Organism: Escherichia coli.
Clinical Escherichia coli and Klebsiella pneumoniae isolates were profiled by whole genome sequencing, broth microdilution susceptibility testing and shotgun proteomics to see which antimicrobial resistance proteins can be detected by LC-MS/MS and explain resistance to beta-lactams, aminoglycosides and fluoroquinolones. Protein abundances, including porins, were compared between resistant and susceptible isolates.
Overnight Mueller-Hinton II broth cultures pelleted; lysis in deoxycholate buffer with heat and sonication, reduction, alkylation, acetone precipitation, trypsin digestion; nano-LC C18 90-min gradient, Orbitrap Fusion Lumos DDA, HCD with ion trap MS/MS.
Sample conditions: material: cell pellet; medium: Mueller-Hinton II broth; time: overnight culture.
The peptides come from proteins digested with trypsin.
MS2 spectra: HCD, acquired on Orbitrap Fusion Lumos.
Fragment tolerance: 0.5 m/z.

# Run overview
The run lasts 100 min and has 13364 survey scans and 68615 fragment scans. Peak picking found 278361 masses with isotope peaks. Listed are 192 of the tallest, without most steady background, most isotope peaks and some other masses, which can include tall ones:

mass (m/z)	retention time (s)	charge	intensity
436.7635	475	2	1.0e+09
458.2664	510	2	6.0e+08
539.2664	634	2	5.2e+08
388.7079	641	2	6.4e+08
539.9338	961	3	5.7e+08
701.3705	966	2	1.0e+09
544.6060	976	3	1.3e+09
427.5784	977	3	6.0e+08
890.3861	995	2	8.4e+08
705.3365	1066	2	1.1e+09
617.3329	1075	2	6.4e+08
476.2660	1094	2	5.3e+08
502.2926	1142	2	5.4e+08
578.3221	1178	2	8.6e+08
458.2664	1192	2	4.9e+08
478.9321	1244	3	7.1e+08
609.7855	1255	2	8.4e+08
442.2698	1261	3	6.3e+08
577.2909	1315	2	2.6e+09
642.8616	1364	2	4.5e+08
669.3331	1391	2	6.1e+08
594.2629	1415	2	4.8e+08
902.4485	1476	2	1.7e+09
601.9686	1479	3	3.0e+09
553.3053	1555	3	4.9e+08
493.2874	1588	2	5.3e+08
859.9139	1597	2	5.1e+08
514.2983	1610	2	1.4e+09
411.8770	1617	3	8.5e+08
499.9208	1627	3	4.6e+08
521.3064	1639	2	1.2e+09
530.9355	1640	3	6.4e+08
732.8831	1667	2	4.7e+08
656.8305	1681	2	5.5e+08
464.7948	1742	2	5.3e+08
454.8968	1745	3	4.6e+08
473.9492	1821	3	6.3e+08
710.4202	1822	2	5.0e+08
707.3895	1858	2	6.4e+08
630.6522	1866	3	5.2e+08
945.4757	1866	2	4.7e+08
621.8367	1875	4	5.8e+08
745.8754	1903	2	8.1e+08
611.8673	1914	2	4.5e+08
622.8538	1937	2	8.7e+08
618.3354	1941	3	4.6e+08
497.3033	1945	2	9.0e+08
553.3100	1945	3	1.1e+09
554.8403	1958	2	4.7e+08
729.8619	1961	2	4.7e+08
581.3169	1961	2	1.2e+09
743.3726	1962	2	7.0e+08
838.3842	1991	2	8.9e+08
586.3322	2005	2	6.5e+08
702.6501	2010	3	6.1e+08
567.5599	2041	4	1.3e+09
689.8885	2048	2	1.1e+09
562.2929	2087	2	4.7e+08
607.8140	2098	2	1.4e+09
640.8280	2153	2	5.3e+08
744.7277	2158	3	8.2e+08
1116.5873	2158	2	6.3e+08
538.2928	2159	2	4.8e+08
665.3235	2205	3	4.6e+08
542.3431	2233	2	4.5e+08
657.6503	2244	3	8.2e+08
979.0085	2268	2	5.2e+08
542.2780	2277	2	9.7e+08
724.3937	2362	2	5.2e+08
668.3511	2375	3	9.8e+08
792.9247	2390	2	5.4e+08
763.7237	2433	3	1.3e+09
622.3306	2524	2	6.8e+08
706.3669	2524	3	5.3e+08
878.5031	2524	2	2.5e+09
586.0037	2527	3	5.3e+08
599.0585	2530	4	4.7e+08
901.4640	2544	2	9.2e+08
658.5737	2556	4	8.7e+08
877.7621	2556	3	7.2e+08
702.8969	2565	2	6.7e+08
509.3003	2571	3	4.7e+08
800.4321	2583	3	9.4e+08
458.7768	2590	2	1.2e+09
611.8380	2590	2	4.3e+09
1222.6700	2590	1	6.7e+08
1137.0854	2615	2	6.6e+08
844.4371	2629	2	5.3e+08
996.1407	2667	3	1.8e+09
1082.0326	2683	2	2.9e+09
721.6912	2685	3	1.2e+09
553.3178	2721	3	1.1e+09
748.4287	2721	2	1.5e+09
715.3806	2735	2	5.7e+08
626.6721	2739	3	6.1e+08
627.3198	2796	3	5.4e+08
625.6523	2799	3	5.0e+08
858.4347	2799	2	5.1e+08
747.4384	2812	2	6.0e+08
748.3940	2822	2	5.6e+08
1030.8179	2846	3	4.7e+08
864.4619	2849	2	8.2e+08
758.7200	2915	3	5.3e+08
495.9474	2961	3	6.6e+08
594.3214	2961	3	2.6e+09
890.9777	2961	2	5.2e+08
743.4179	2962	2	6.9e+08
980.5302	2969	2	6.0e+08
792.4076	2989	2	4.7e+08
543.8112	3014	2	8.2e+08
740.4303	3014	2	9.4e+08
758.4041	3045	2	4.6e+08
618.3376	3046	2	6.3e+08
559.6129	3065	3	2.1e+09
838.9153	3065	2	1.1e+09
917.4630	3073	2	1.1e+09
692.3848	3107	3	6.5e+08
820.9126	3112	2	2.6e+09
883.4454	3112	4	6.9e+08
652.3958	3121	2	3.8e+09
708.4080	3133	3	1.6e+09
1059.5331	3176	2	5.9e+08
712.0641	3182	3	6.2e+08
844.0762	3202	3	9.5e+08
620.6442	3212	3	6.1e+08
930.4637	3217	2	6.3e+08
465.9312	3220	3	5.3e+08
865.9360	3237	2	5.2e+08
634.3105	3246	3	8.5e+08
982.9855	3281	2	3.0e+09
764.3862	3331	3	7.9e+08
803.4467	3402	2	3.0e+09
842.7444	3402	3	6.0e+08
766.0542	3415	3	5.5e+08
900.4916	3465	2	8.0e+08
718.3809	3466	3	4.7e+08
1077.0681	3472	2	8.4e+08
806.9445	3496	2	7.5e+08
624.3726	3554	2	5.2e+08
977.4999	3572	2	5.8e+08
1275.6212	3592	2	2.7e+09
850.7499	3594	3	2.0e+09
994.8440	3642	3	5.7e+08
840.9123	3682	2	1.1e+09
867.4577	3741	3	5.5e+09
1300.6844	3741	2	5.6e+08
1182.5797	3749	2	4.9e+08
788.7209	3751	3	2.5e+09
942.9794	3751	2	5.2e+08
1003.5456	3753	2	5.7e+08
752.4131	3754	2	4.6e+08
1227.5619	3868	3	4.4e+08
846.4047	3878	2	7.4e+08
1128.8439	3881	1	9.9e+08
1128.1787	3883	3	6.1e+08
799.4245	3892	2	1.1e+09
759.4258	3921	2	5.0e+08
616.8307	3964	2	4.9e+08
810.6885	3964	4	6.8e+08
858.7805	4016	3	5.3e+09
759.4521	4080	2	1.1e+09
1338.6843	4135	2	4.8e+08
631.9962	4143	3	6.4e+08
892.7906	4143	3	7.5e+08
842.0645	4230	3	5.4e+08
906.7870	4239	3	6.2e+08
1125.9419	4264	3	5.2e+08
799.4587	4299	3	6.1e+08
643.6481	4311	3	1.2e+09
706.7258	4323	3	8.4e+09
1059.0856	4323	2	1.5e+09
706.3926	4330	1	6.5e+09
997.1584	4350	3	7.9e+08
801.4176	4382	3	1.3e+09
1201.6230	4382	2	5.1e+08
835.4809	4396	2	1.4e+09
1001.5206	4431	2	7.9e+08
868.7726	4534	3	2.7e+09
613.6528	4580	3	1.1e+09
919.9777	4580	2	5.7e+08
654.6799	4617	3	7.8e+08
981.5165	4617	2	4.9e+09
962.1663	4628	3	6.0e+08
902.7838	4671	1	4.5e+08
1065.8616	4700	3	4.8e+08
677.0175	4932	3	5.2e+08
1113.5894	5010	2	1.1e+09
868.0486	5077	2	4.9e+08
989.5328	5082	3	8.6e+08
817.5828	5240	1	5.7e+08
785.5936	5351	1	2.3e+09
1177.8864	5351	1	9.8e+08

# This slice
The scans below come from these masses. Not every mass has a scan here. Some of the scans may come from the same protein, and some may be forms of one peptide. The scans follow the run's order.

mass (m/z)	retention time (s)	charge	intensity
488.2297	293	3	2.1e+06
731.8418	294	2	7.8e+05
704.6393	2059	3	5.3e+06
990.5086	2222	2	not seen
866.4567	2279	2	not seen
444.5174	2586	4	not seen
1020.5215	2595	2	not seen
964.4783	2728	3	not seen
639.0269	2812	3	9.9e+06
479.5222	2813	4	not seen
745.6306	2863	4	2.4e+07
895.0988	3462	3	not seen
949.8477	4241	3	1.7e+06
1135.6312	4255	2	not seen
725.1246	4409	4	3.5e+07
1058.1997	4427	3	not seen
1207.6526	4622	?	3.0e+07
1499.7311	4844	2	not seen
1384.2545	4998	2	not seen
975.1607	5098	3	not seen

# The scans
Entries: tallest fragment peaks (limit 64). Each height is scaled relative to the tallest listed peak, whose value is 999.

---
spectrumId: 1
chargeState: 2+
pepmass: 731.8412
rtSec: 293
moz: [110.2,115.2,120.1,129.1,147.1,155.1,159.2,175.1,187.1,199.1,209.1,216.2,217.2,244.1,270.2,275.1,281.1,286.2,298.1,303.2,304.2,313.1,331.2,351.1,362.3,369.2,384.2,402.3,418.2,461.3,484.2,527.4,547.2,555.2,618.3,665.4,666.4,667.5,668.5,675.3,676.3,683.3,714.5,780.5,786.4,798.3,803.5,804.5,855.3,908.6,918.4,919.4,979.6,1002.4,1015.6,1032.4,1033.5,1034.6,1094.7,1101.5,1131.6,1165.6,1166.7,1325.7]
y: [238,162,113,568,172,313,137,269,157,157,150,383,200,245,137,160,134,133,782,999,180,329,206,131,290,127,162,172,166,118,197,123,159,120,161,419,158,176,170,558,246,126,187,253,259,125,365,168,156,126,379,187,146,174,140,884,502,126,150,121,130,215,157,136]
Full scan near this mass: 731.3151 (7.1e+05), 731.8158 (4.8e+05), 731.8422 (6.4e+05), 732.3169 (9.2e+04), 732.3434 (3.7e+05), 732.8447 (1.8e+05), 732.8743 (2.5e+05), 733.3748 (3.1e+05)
Suggested sequence: HC(+57.02)ADAGAN(+0.98)GFVSKK (high)
From: DNA-binding transcriptional activator EvgA (evgA, P0ACZ6)
Fragment ions:
  120.1 immonium F
  129.1 y1-18
  147.1 y1
  270.2 a2
  275.1 y2
  298.1 b2
  351.1 b3-18
  362.3 y3
  369.2 b3
  461.3 y4
  484.2 b4
  555.2 b5
  665.4 y6
  666.4 y6 M+1
  683.3 b7
  780.5 y7
  798.3 b8
  855.3 b9
  908.6 y9
  979.6 y10
  1002.4 b10
  1101.5 b11
  1165.6 y12
  1166.7 y12 M+1
  1325.7 y13

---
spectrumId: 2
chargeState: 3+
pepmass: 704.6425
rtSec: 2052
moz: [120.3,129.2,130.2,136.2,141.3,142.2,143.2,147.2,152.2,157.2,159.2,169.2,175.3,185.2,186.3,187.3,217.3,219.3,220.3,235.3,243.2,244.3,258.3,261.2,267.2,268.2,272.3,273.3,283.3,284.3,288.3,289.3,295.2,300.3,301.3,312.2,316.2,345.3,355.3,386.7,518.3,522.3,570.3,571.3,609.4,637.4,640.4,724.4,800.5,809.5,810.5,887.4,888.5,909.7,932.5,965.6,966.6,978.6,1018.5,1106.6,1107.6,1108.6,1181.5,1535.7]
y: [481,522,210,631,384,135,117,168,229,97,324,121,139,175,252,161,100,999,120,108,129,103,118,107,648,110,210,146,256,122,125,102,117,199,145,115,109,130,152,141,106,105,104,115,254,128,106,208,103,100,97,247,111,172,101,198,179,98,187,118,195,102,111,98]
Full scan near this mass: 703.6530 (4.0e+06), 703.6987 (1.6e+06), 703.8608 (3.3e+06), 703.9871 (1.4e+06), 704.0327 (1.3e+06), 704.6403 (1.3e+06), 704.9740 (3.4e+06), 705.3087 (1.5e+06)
Suggested sequence: YMPGKPAWYMYDSC(+57.02)QSK (high)
From: Putative acyl-CoA thioester hydrolase YbhC (ybhC, P46130)
Fragment ions:
  129.2 y1-18
  136.2 immonium Y
  147.2 y1
  159.2 immonium W
  267.2 a2
  295.2 b2
  345.3 y3-17
  522.3 y4
  609.4 y5
  724.4 y6
  887.4 y7
  888.5 y7 M+1
  909.7 y15^2
  1018.5 y8
  1181.5 y9
  1535.7 y12

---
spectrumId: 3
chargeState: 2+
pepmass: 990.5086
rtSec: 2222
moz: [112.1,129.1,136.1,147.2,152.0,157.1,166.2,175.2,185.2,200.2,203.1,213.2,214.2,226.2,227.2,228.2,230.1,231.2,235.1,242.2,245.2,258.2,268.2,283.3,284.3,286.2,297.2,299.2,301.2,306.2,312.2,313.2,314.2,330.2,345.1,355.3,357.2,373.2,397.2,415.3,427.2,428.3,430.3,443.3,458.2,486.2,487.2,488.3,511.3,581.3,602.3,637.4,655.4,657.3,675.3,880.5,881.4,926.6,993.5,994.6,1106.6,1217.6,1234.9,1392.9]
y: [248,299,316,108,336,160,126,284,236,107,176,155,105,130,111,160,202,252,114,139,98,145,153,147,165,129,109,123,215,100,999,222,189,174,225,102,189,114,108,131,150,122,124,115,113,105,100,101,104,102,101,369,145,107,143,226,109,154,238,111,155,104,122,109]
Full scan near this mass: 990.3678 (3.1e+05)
Suggested sequence: AITETTEQLINEPLDHR (high)
From: Siroheme synthase (cysG, P0AEA9)
Fragment ions:
  157.1 a2 or y1-18
  175.2 y1
  185.2 b2
  258.2 a3
  268.2 b3-18
  286.2 b3
  312.2 y2
  397.2 b4-18
  415.3 b4
  427.2 y3
  488.3 a5
  637.4 y5
  880.5 y7
  881.4 y7 M+1
  993.5 y8
  994.6 y8 M+1
  1106.6 y9
  1217.6 y10-17

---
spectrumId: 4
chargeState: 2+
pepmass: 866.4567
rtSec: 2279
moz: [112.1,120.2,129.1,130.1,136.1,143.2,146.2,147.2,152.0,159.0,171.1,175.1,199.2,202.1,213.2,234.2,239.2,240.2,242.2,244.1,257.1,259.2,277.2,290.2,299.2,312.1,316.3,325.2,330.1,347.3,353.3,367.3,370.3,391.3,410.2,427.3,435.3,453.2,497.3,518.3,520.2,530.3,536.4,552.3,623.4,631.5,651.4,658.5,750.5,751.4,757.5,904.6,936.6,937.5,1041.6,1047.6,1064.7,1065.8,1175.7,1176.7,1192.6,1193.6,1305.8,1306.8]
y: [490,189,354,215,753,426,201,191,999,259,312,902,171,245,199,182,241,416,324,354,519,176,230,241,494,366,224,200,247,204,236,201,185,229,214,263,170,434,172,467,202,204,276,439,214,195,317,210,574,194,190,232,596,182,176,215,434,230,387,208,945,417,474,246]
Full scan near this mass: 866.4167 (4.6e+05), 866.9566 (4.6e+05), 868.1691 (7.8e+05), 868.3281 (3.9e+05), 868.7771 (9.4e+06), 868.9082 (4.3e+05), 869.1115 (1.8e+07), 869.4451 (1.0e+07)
Suggested sequence: GLQQIQQADVVVYDR (high)
From: Siroheme synthase (cysG, P0AEA9)
Fragment ions:
  136.1 immonium Y
  143.2 a2
  171.1 b2
  175.1 y1
  290.2 y2
  299.2 b3
  410.2 b4-17
  427.3 b4
  435.3 y3-18
  453.2 y3
  552.3 y4
  651.4 y5
  750.5 y6
  751.4 y6 M+1
  936.6 y8
  937.5 y8 M+1
  1047.6 y9-17
  1064.7 y9
  1065.8 y9 M+1
  1192.6 y10
  1193.6 y10 M+1
  1305.8 y11
  1306.8 y11 M+1

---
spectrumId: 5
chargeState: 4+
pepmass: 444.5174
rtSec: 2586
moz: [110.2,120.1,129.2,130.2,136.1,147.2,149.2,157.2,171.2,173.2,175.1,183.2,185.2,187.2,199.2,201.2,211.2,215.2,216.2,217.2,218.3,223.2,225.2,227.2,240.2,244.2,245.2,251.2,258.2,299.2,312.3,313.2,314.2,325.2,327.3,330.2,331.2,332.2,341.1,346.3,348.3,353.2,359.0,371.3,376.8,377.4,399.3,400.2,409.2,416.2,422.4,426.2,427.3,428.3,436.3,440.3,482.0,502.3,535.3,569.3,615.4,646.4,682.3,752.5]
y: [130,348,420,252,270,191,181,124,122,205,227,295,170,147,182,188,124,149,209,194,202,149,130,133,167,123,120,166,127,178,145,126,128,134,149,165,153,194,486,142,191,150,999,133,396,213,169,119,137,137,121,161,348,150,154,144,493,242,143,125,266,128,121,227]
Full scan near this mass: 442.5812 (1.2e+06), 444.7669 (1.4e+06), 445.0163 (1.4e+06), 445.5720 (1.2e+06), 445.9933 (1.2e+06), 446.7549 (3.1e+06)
Suggested sequence: EKLESLLPLHLGQVAK (high)
From: Siroheme synthase (cysG, P0AEA9)
Fragment ions:
  129.2 y1-18
  147.2 y1
  218.3 y2
  240.2 b2-18
  258.2 b2
  299.2 y3-18
  353.2 b3-18
  371.3 b3
  376.8 y7^2
  427.3 y4-18
  482.0 y9^2
  502.3 y5
  569.3 b5-18
  615.4 y6
  752.5 y7

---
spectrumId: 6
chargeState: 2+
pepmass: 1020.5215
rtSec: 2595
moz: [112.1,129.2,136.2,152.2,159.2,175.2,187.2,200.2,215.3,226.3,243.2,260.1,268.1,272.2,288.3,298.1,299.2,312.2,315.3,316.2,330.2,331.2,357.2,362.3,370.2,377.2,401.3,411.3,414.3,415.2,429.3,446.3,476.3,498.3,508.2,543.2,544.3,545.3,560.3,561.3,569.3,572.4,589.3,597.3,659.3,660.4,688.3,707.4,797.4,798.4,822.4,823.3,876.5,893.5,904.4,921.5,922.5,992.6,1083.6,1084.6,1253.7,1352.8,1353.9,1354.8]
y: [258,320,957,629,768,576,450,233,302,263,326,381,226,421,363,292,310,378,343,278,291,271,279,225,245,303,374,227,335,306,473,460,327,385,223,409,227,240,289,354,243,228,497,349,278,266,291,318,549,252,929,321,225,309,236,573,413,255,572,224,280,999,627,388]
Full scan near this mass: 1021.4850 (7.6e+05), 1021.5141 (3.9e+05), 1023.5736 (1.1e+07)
Suggested sequence: AGYHC(+57.02)VPQEEINQILLR (fairly high)
From: Siroheme synthase (cysG, P0AEA9)
Fragment ions:
  112.1 b2-17
  129.2 b2
  136.2 immonium Y
  175.2 y1
  288.3 y2
  401.3 y3
  411.3 b4-18
  429.3 b4
  561.3 a5
  589.3 b5
  688.3 b6
  1352.8 y11
  1353.9 y11 M+1

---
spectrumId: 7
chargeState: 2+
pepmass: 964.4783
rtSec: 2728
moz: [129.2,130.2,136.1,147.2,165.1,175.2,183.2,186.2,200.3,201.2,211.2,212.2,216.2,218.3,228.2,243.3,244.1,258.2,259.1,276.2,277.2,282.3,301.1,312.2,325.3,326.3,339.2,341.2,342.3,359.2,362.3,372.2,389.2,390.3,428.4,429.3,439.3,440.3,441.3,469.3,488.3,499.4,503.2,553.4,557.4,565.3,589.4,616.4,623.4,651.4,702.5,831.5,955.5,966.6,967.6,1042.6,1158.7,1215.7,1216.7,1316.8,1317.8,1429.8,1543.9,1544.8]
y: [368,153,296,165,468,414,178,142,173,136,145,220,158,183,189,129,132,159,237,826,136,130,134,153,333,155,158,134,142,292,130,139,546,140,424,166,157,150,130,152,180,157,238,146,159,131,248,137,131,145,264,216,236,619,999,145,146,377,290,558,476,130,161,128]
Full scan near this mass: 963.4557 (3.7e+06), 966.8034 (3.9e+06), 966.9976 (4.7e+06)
Suggested sequence: no reliable match

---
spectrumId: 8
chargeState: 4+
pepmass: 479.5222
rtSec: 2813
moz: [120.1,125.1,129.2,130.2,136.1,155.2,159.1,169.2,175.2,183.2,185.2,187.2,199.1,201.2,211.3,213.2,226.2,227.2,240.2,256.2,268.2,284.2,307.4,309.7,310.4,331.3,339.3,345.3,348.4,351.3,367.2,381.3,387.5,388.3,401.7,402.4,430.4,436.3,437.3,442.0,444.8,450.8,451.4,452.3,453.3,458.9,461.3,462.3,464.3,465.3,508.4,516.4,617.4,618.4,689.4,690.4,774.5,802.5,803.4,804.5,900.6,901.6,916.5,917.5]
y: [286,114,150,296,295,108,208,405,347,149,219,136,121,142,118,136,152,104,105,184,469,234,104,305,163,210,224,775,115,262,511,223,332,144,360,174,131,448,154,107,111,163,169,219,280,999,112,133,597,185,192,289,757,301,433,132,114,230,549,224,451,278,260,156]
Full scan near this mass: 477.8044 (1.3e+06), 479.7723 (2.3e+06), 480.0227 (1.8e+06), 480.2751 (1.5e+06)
Suggested sequence: RGHIPGALNVPWTELVR (high)
From: 3-mercaptopyruvate sulfurtransferase (sseA, P31142)
Fragment ions:
  159.1 immonium W
  175.2 y1
  256.2 y2-18
  268.2 b8^3
  345.3 b7^2
  351.3 b3
  387.5 y3
  401.7 b8^2
  458.9 b9^2
  464.3 b4
  465.3 b4 M+1
  508.4 b10^2
  516.4 y4
  617.4 y5
  689.4 b7
  690.4 b7 M+1
  802.5 b8
  803.4 y6
  804.5 y6 M+1
  900.6 y7
  901.6 y7 M+1
  916.5 b9
  917.5 b9 M+1

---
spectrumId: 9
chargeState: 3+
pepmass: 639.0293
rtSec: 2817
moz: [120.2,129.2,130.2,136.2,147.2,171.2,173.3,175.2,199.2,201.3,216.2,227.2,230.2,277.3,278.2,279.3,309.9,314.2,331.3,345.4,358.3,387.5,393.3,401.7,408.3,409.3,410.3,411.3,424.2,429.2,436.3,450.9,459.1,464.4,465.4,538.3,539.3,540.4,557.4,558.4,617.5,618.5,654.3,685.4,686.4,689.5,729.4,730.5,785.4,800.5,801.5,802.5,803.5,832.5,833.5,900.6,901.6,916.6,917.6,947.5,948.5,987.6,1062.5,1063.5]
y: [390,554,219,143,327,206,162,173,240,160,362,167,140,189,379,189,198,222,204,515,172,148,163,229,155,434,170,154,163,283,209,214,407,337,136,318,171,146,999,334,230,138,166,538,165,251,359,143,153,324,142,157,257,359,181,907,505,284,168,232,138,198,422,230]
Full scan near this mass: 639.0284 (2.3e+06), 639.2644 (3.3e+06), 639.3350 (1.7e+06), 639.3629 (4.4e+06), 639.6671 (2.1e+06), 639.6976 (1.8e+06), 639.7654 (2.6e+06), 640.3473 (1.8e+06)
The same neutral mass as scan 8, in a different charge state and at about the same time. Recurring here: scan 8's b7^2, b8, b9, b9^2, y1, y5, y6 and y7.
Suggested sequence: RGHIPGALNVPWTELVR (high)
From: 3-mercaptopyruvate sulfurtransferase (sseA, P31142)
Fragment ions:
  129.2 a1
  175.2 y1
  309.9 b6^2
  345.4 b7^2
  436.3 a4
  459.1 b9^2
  464.4 b4
  465.4 b4 M+1
  617.5 y5
  689.5 b7
  802.5 b8
  803.5 y6
  900.6 y7
  901.6 y7 M+1
  916.6 b9
  917.6 b9 M+1

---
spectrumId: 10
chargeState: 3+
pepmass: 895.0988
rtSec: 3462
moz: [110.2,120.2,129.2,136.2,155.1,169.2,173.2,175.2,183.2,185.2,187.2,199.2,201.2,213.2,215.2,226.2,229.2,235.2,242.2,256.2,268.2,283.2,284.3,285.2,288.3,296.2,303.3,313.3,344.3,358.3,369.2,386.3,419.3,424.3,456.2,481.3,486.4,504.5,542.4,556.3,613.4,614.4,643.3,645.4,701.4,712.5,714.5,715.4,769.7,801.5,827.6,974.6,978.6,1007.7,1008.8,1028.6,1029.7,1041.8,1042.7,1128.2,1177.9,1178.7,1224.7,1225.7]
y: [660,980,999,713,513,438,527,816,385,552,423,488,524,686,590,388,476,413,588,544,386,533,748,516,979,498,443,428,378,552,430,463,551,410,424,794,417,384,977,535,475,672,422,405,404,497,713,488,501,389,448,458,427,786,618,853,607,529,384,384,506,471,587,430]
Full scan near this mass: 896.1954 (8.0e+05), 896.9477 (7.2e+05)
Suggested sequence: (-17.03)-QALQGVTFHMQPGEMAFLTGHSGAGK (fairly high)
From: Cell division ATP-binding protein FtsE (ftsE, P0A9R9)
Fragment ions:
  110.2 immonium H
  120.2 immonium F
  129.2 y1-18
  155.1 a2
  183.2 b2
  268.2 a3
  296.2 b3
  419.3 y5
  424.3 b4
  481.3 b5
  556.3 y6
  613.4 y7
  714.5 y8
  827.6 y9
  974.6 y10
  1224.7 b11
  1225.7 b11 M+1

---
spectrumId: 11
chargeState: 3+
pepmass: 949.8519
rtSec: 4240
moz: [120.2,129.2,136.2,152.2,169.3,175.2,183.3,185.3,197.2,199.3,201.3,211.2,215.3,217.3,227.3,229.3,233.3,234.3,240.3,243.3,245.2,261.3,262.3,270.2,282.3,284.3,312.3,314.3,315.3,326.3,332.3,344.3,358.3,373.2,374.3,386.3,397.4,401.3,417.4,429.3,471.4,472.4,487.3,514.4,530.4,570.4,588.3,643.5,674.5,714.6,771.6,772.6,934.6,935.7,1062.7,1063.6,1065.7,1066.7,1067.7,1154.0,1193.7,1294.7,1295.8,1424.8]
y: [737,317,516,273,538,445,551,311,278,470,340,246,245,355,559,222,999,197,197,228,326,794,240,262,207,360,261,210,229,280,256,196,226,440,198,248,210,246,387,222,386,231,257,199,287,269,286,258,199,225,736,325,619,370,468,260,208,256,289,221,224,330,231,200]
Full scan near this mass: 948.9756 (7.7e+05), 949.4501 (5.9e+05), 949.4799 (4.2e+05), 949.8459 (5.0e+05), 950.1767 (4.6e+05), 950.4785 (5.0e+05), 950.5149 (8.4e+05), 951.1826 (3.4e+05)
Suggested sequence: FIAPLPFQNTPVVETMQYGALLGGKR (fairly high)
From: Farnesyl diphosphate synthase (ispA, P22939)
Fragment ions:
  120.2 immonium F
  136.2 immonium Y
  152.2 y2^2
  175.2 y1
  233.3 a2
  243.3 b2-18
  261.3 b2
  314.3 b3-18
  332.3 b3
  386.3 y8^2
  401.3 a4
  417.4 y4
  429.3 b4
  514.4 a5
  530.4 y5
  643.5 y6
  714.6 y7
  771.6 y8
  772.6 y8 M+1
  934.6 y9
  935.7 y9 M+1
  1062.7 y10
  1063.6 y10 M+1
  1067.7 b19^2
  1154.0 y21^2
  1193.7 y11
  1294.7 y12
  1295.8 y12 M+1
  1424.8 b13

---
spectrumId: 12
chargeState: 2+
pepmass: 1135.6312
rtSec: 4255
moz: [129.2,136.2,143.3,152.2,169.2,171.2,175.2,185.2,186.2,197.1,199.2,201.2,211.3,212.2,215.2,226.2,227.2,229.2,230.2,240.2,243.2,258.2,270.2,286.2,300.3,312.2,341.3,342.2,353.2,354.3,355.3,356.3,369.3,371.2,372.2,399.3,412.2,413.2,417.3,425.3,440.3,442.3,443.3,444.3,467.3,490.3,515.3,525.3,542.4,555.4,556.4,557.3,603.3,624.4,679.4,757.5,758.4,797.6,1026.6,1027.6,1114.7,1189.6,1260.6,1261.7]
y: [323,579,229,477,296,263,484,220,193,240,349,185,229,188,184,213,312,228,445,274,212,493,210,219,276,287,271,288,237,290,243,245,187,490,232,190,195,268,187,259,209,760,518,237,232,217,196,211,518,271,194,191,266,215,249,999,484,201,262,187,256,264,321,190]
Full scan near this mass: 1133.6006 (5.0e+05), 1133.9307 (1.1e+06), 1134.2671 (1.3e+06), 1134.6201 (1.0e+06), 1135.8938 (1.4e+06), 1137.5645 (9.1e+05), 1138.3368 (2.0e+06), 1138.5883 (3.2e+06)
Suggested sequence: unidentified

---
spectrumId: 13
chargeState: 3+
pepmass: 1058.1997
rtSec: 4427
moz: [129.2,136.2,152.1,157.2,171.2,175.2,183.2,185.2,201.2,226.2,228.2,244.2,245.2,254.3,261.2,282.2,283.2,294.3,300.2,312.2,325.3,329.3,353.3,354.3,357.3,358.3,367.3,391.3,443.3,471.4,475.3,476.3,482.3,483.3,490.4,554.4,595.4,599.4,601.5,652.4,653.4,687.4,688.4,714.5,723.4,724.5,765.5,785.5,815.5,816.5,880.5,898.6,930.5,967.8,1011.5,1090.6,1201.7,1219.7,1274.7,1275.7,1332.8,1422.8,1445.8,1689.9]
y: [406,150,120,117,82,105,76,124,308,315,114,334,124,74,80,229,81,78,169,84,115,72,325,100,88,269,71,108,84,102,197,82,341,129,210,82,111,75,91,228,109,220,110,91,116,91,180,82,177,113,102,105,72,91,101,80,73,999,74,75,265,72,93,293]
Suggested sequence: unknown

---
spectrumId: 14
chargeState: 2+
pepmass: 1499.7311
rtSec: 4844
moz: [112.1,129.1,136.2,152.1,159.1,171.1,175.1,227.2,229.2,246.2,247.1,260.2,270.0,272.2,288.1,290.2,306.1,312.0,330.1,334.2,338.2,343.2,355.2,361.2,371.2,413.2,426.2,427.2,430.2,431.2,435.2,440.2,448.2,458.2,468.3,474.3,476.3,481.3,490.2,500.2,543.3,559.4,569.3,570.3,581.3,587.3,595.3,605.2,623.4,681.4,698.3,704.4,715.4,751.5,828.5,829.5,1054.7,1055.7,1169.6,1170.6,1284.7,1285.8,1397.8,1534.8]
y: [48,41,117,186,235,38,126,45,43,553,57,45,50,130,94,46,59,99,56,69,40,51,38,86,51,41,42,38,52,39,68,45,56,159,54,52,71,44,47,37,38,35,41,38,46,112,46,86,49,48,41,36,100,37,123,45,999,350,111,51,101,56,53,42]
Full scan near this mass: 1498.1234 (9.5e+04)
Suggested sequence: STTWFVGADWLAEHIDDPEIQIIDAR (high)
From: 3-mercaptopyruvate sulfurtransferase (sseA, P31142)
Fragment ions:
  159.1 immonium W
  171.1 b2-18
  175.1 y1
  229.2 y2-17
  246.2 y2
  272.2 b3-18
  290.2 b3
  343.2 y3-18
  361.2 y3
  448.2 a4
  458.2 b4-18
  474.3 y4
  476.3 b4
  569.3 y5-18
  587.3 y5
  595.3 a5
  605.2 b5-18
  623.4 b5
  698.3 y6-17
  704.4 b6-18
  715.4 y6
  751.5 a7
  828.5 y7
  829.5 y7 M+1
  1054.7 y9
  1055.7 y9 M+1
  1169.6 y10
  1170.6 y10 M+1
  1284.7 y11
  1285.8 y11 M+1
  1397.8 y12
  1534.8 y13

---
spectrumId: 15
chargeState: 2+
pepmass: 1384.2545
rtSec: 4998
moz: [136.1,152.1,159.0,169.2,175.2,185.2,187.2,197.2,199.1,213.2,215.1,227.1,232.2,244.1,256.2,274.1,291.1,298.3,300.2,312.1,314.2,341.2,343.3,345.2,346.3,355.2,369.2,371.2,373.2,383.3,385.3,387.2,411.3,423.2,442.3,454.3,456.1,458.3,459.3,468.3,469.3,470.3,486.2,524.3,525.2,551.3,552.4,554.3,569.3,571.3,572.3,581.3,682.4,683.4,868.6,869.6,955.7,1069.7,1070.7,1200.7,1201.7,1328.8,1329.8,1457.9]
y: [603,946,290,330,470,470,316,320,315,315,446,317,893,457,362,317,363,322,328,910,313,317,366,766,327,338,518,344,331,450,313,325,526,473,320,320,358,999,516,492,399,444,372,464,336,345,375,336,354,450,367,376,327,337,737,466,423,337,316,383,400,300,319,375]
Suggested sequence: VIDGTLTQLGELAQQMNSPSLIIIGR (high)
From: Siroheme synthase (cysG, P0AEA9)
Fragment ions:
  175.2 y1
  185.2 a2
  213.2 b2
  232.2 y2
  300.2 a3
  345.2 y3
  385.3 b4
  458.3 y4
  468.3 b5-18
  486.2 b5
  581.3 b6-18
  682.4 b7-18
  868.6 y8
  869.6 y8 M+1
  955.7 y9
  1069.7 y10
  1200.7 y11
  1328.8 y12

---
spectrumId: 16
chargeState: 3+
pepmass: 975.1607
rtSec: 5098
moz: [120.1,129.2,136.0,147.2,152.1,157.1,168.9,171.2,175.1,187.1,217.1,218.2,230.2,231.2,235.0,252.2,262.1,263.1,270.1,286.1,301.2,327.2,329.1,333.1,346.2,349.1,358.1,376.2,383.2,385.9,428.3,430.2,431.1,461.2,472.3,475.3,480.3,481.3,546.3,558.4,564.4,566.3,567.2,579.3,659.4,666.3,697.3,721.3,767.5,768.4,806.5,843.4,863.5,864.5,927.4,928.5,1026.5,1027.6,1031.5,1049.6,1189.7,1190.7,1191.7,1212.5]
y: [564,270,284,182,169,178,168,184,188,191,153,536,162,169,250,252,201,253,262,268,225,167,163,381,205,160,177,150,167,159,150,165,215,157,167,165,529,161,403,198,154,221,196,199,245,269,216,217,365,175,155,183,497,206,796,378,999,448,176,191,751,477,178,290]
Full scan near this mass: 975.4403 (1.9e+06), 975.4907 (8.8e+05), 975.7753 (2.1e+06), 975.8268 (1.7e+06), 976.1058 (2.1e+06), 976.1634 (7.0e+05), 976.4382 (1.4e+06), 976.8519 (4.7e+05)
Suggested sequence: TQQEAYVFAPATLSNIYYGFLAVNSR (high)
From: Putative acyl-CoA thioester hydrolase YbhC (ybhC, P46130)
Fragment ions:
  120.1 immonium F
  136.0 immonium Y
  157.1 y1-18
  175.1 y1
  230.2 b2
  262.1 y2
  358.1 b3 or y3-18
  376.2 y3
  475.3 y4
  546.3 y5
  558.4 b5
  659.4 y6
  721.3 b6
  806.5 y7
  863.5 y8
  864.5 y8 M+1
  1026.5 y9
  1027.6 y9 M+1
  1189.7 y10 or b21^2

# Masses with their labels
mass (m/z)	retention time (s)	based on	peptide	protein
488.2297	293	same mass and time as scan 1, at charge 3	HC(+57.02)ADAGAN(+0.98)GFVSKK	evgA
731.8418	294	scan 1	HC(+57.02)ADAGAN(+0.98)GFVSKK	evgA
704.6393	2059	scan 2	YMPGKPAWYMYDSC(+57.02)QSK	ybhC
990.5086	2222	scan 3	AITETTEQLINEPLDHR	cysG
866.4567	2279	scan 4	GLQQIQQADVVVYDR	cysG
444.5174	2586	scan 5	EKLESLLPLHLGQVAK	cysG
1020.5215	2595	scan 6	AGYHC(+57.02)VPQEEINQILLR	cysG
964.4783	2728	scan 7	unknown	-
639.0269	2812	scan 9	RGHIPGALNVPWTELVR	sseA
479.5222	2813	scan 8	RGHIPGALNVPWTELVR	sseA
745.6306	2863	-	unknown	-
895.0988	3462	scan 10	(-17.03)-QALQGVTFHMQPGEMAFLTGHSGAGK	ftsE
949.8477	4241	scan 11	FIAPLPFQNTPVVETMQYGALLGGKR	ispA
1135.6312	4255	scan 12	unknown	-
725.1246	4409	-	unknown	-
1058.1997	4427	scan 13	unknown	-
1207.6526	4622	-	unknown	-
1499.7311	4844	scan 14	STTWFVGADWLAEHIDDPEIQIIDAR	sseA
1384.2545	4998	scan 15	VIDGTLTQLGELAQQMNSPSLIIIGR	cysG
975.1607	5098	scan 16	TQQEAYVFAPATLSNIYYGFLAVNSR	ybhC

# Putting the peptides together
- Scans 2 and 16: 2 peptides of Putative acyl-CoA thioester hydrolase YbhC (ybhC, P46130). These scans cover residues 172-188 and 307-332 of its 427 residues.
- Scans 3, 4, 5, 6 and 15: 5 peptides of Siroheme synthase (cysG, P0AEA9). These scans cover residues 141-156, 199-215, 235-249, 272-288 and 418-443 of its 457 residues.
- Scans 8, 9 and 14: 2 peptides of 3-mercaptopyruvate sulfurtransferase (sseA, P31142). These scans cover residues 2-27 and 193-209 of its 281 residues.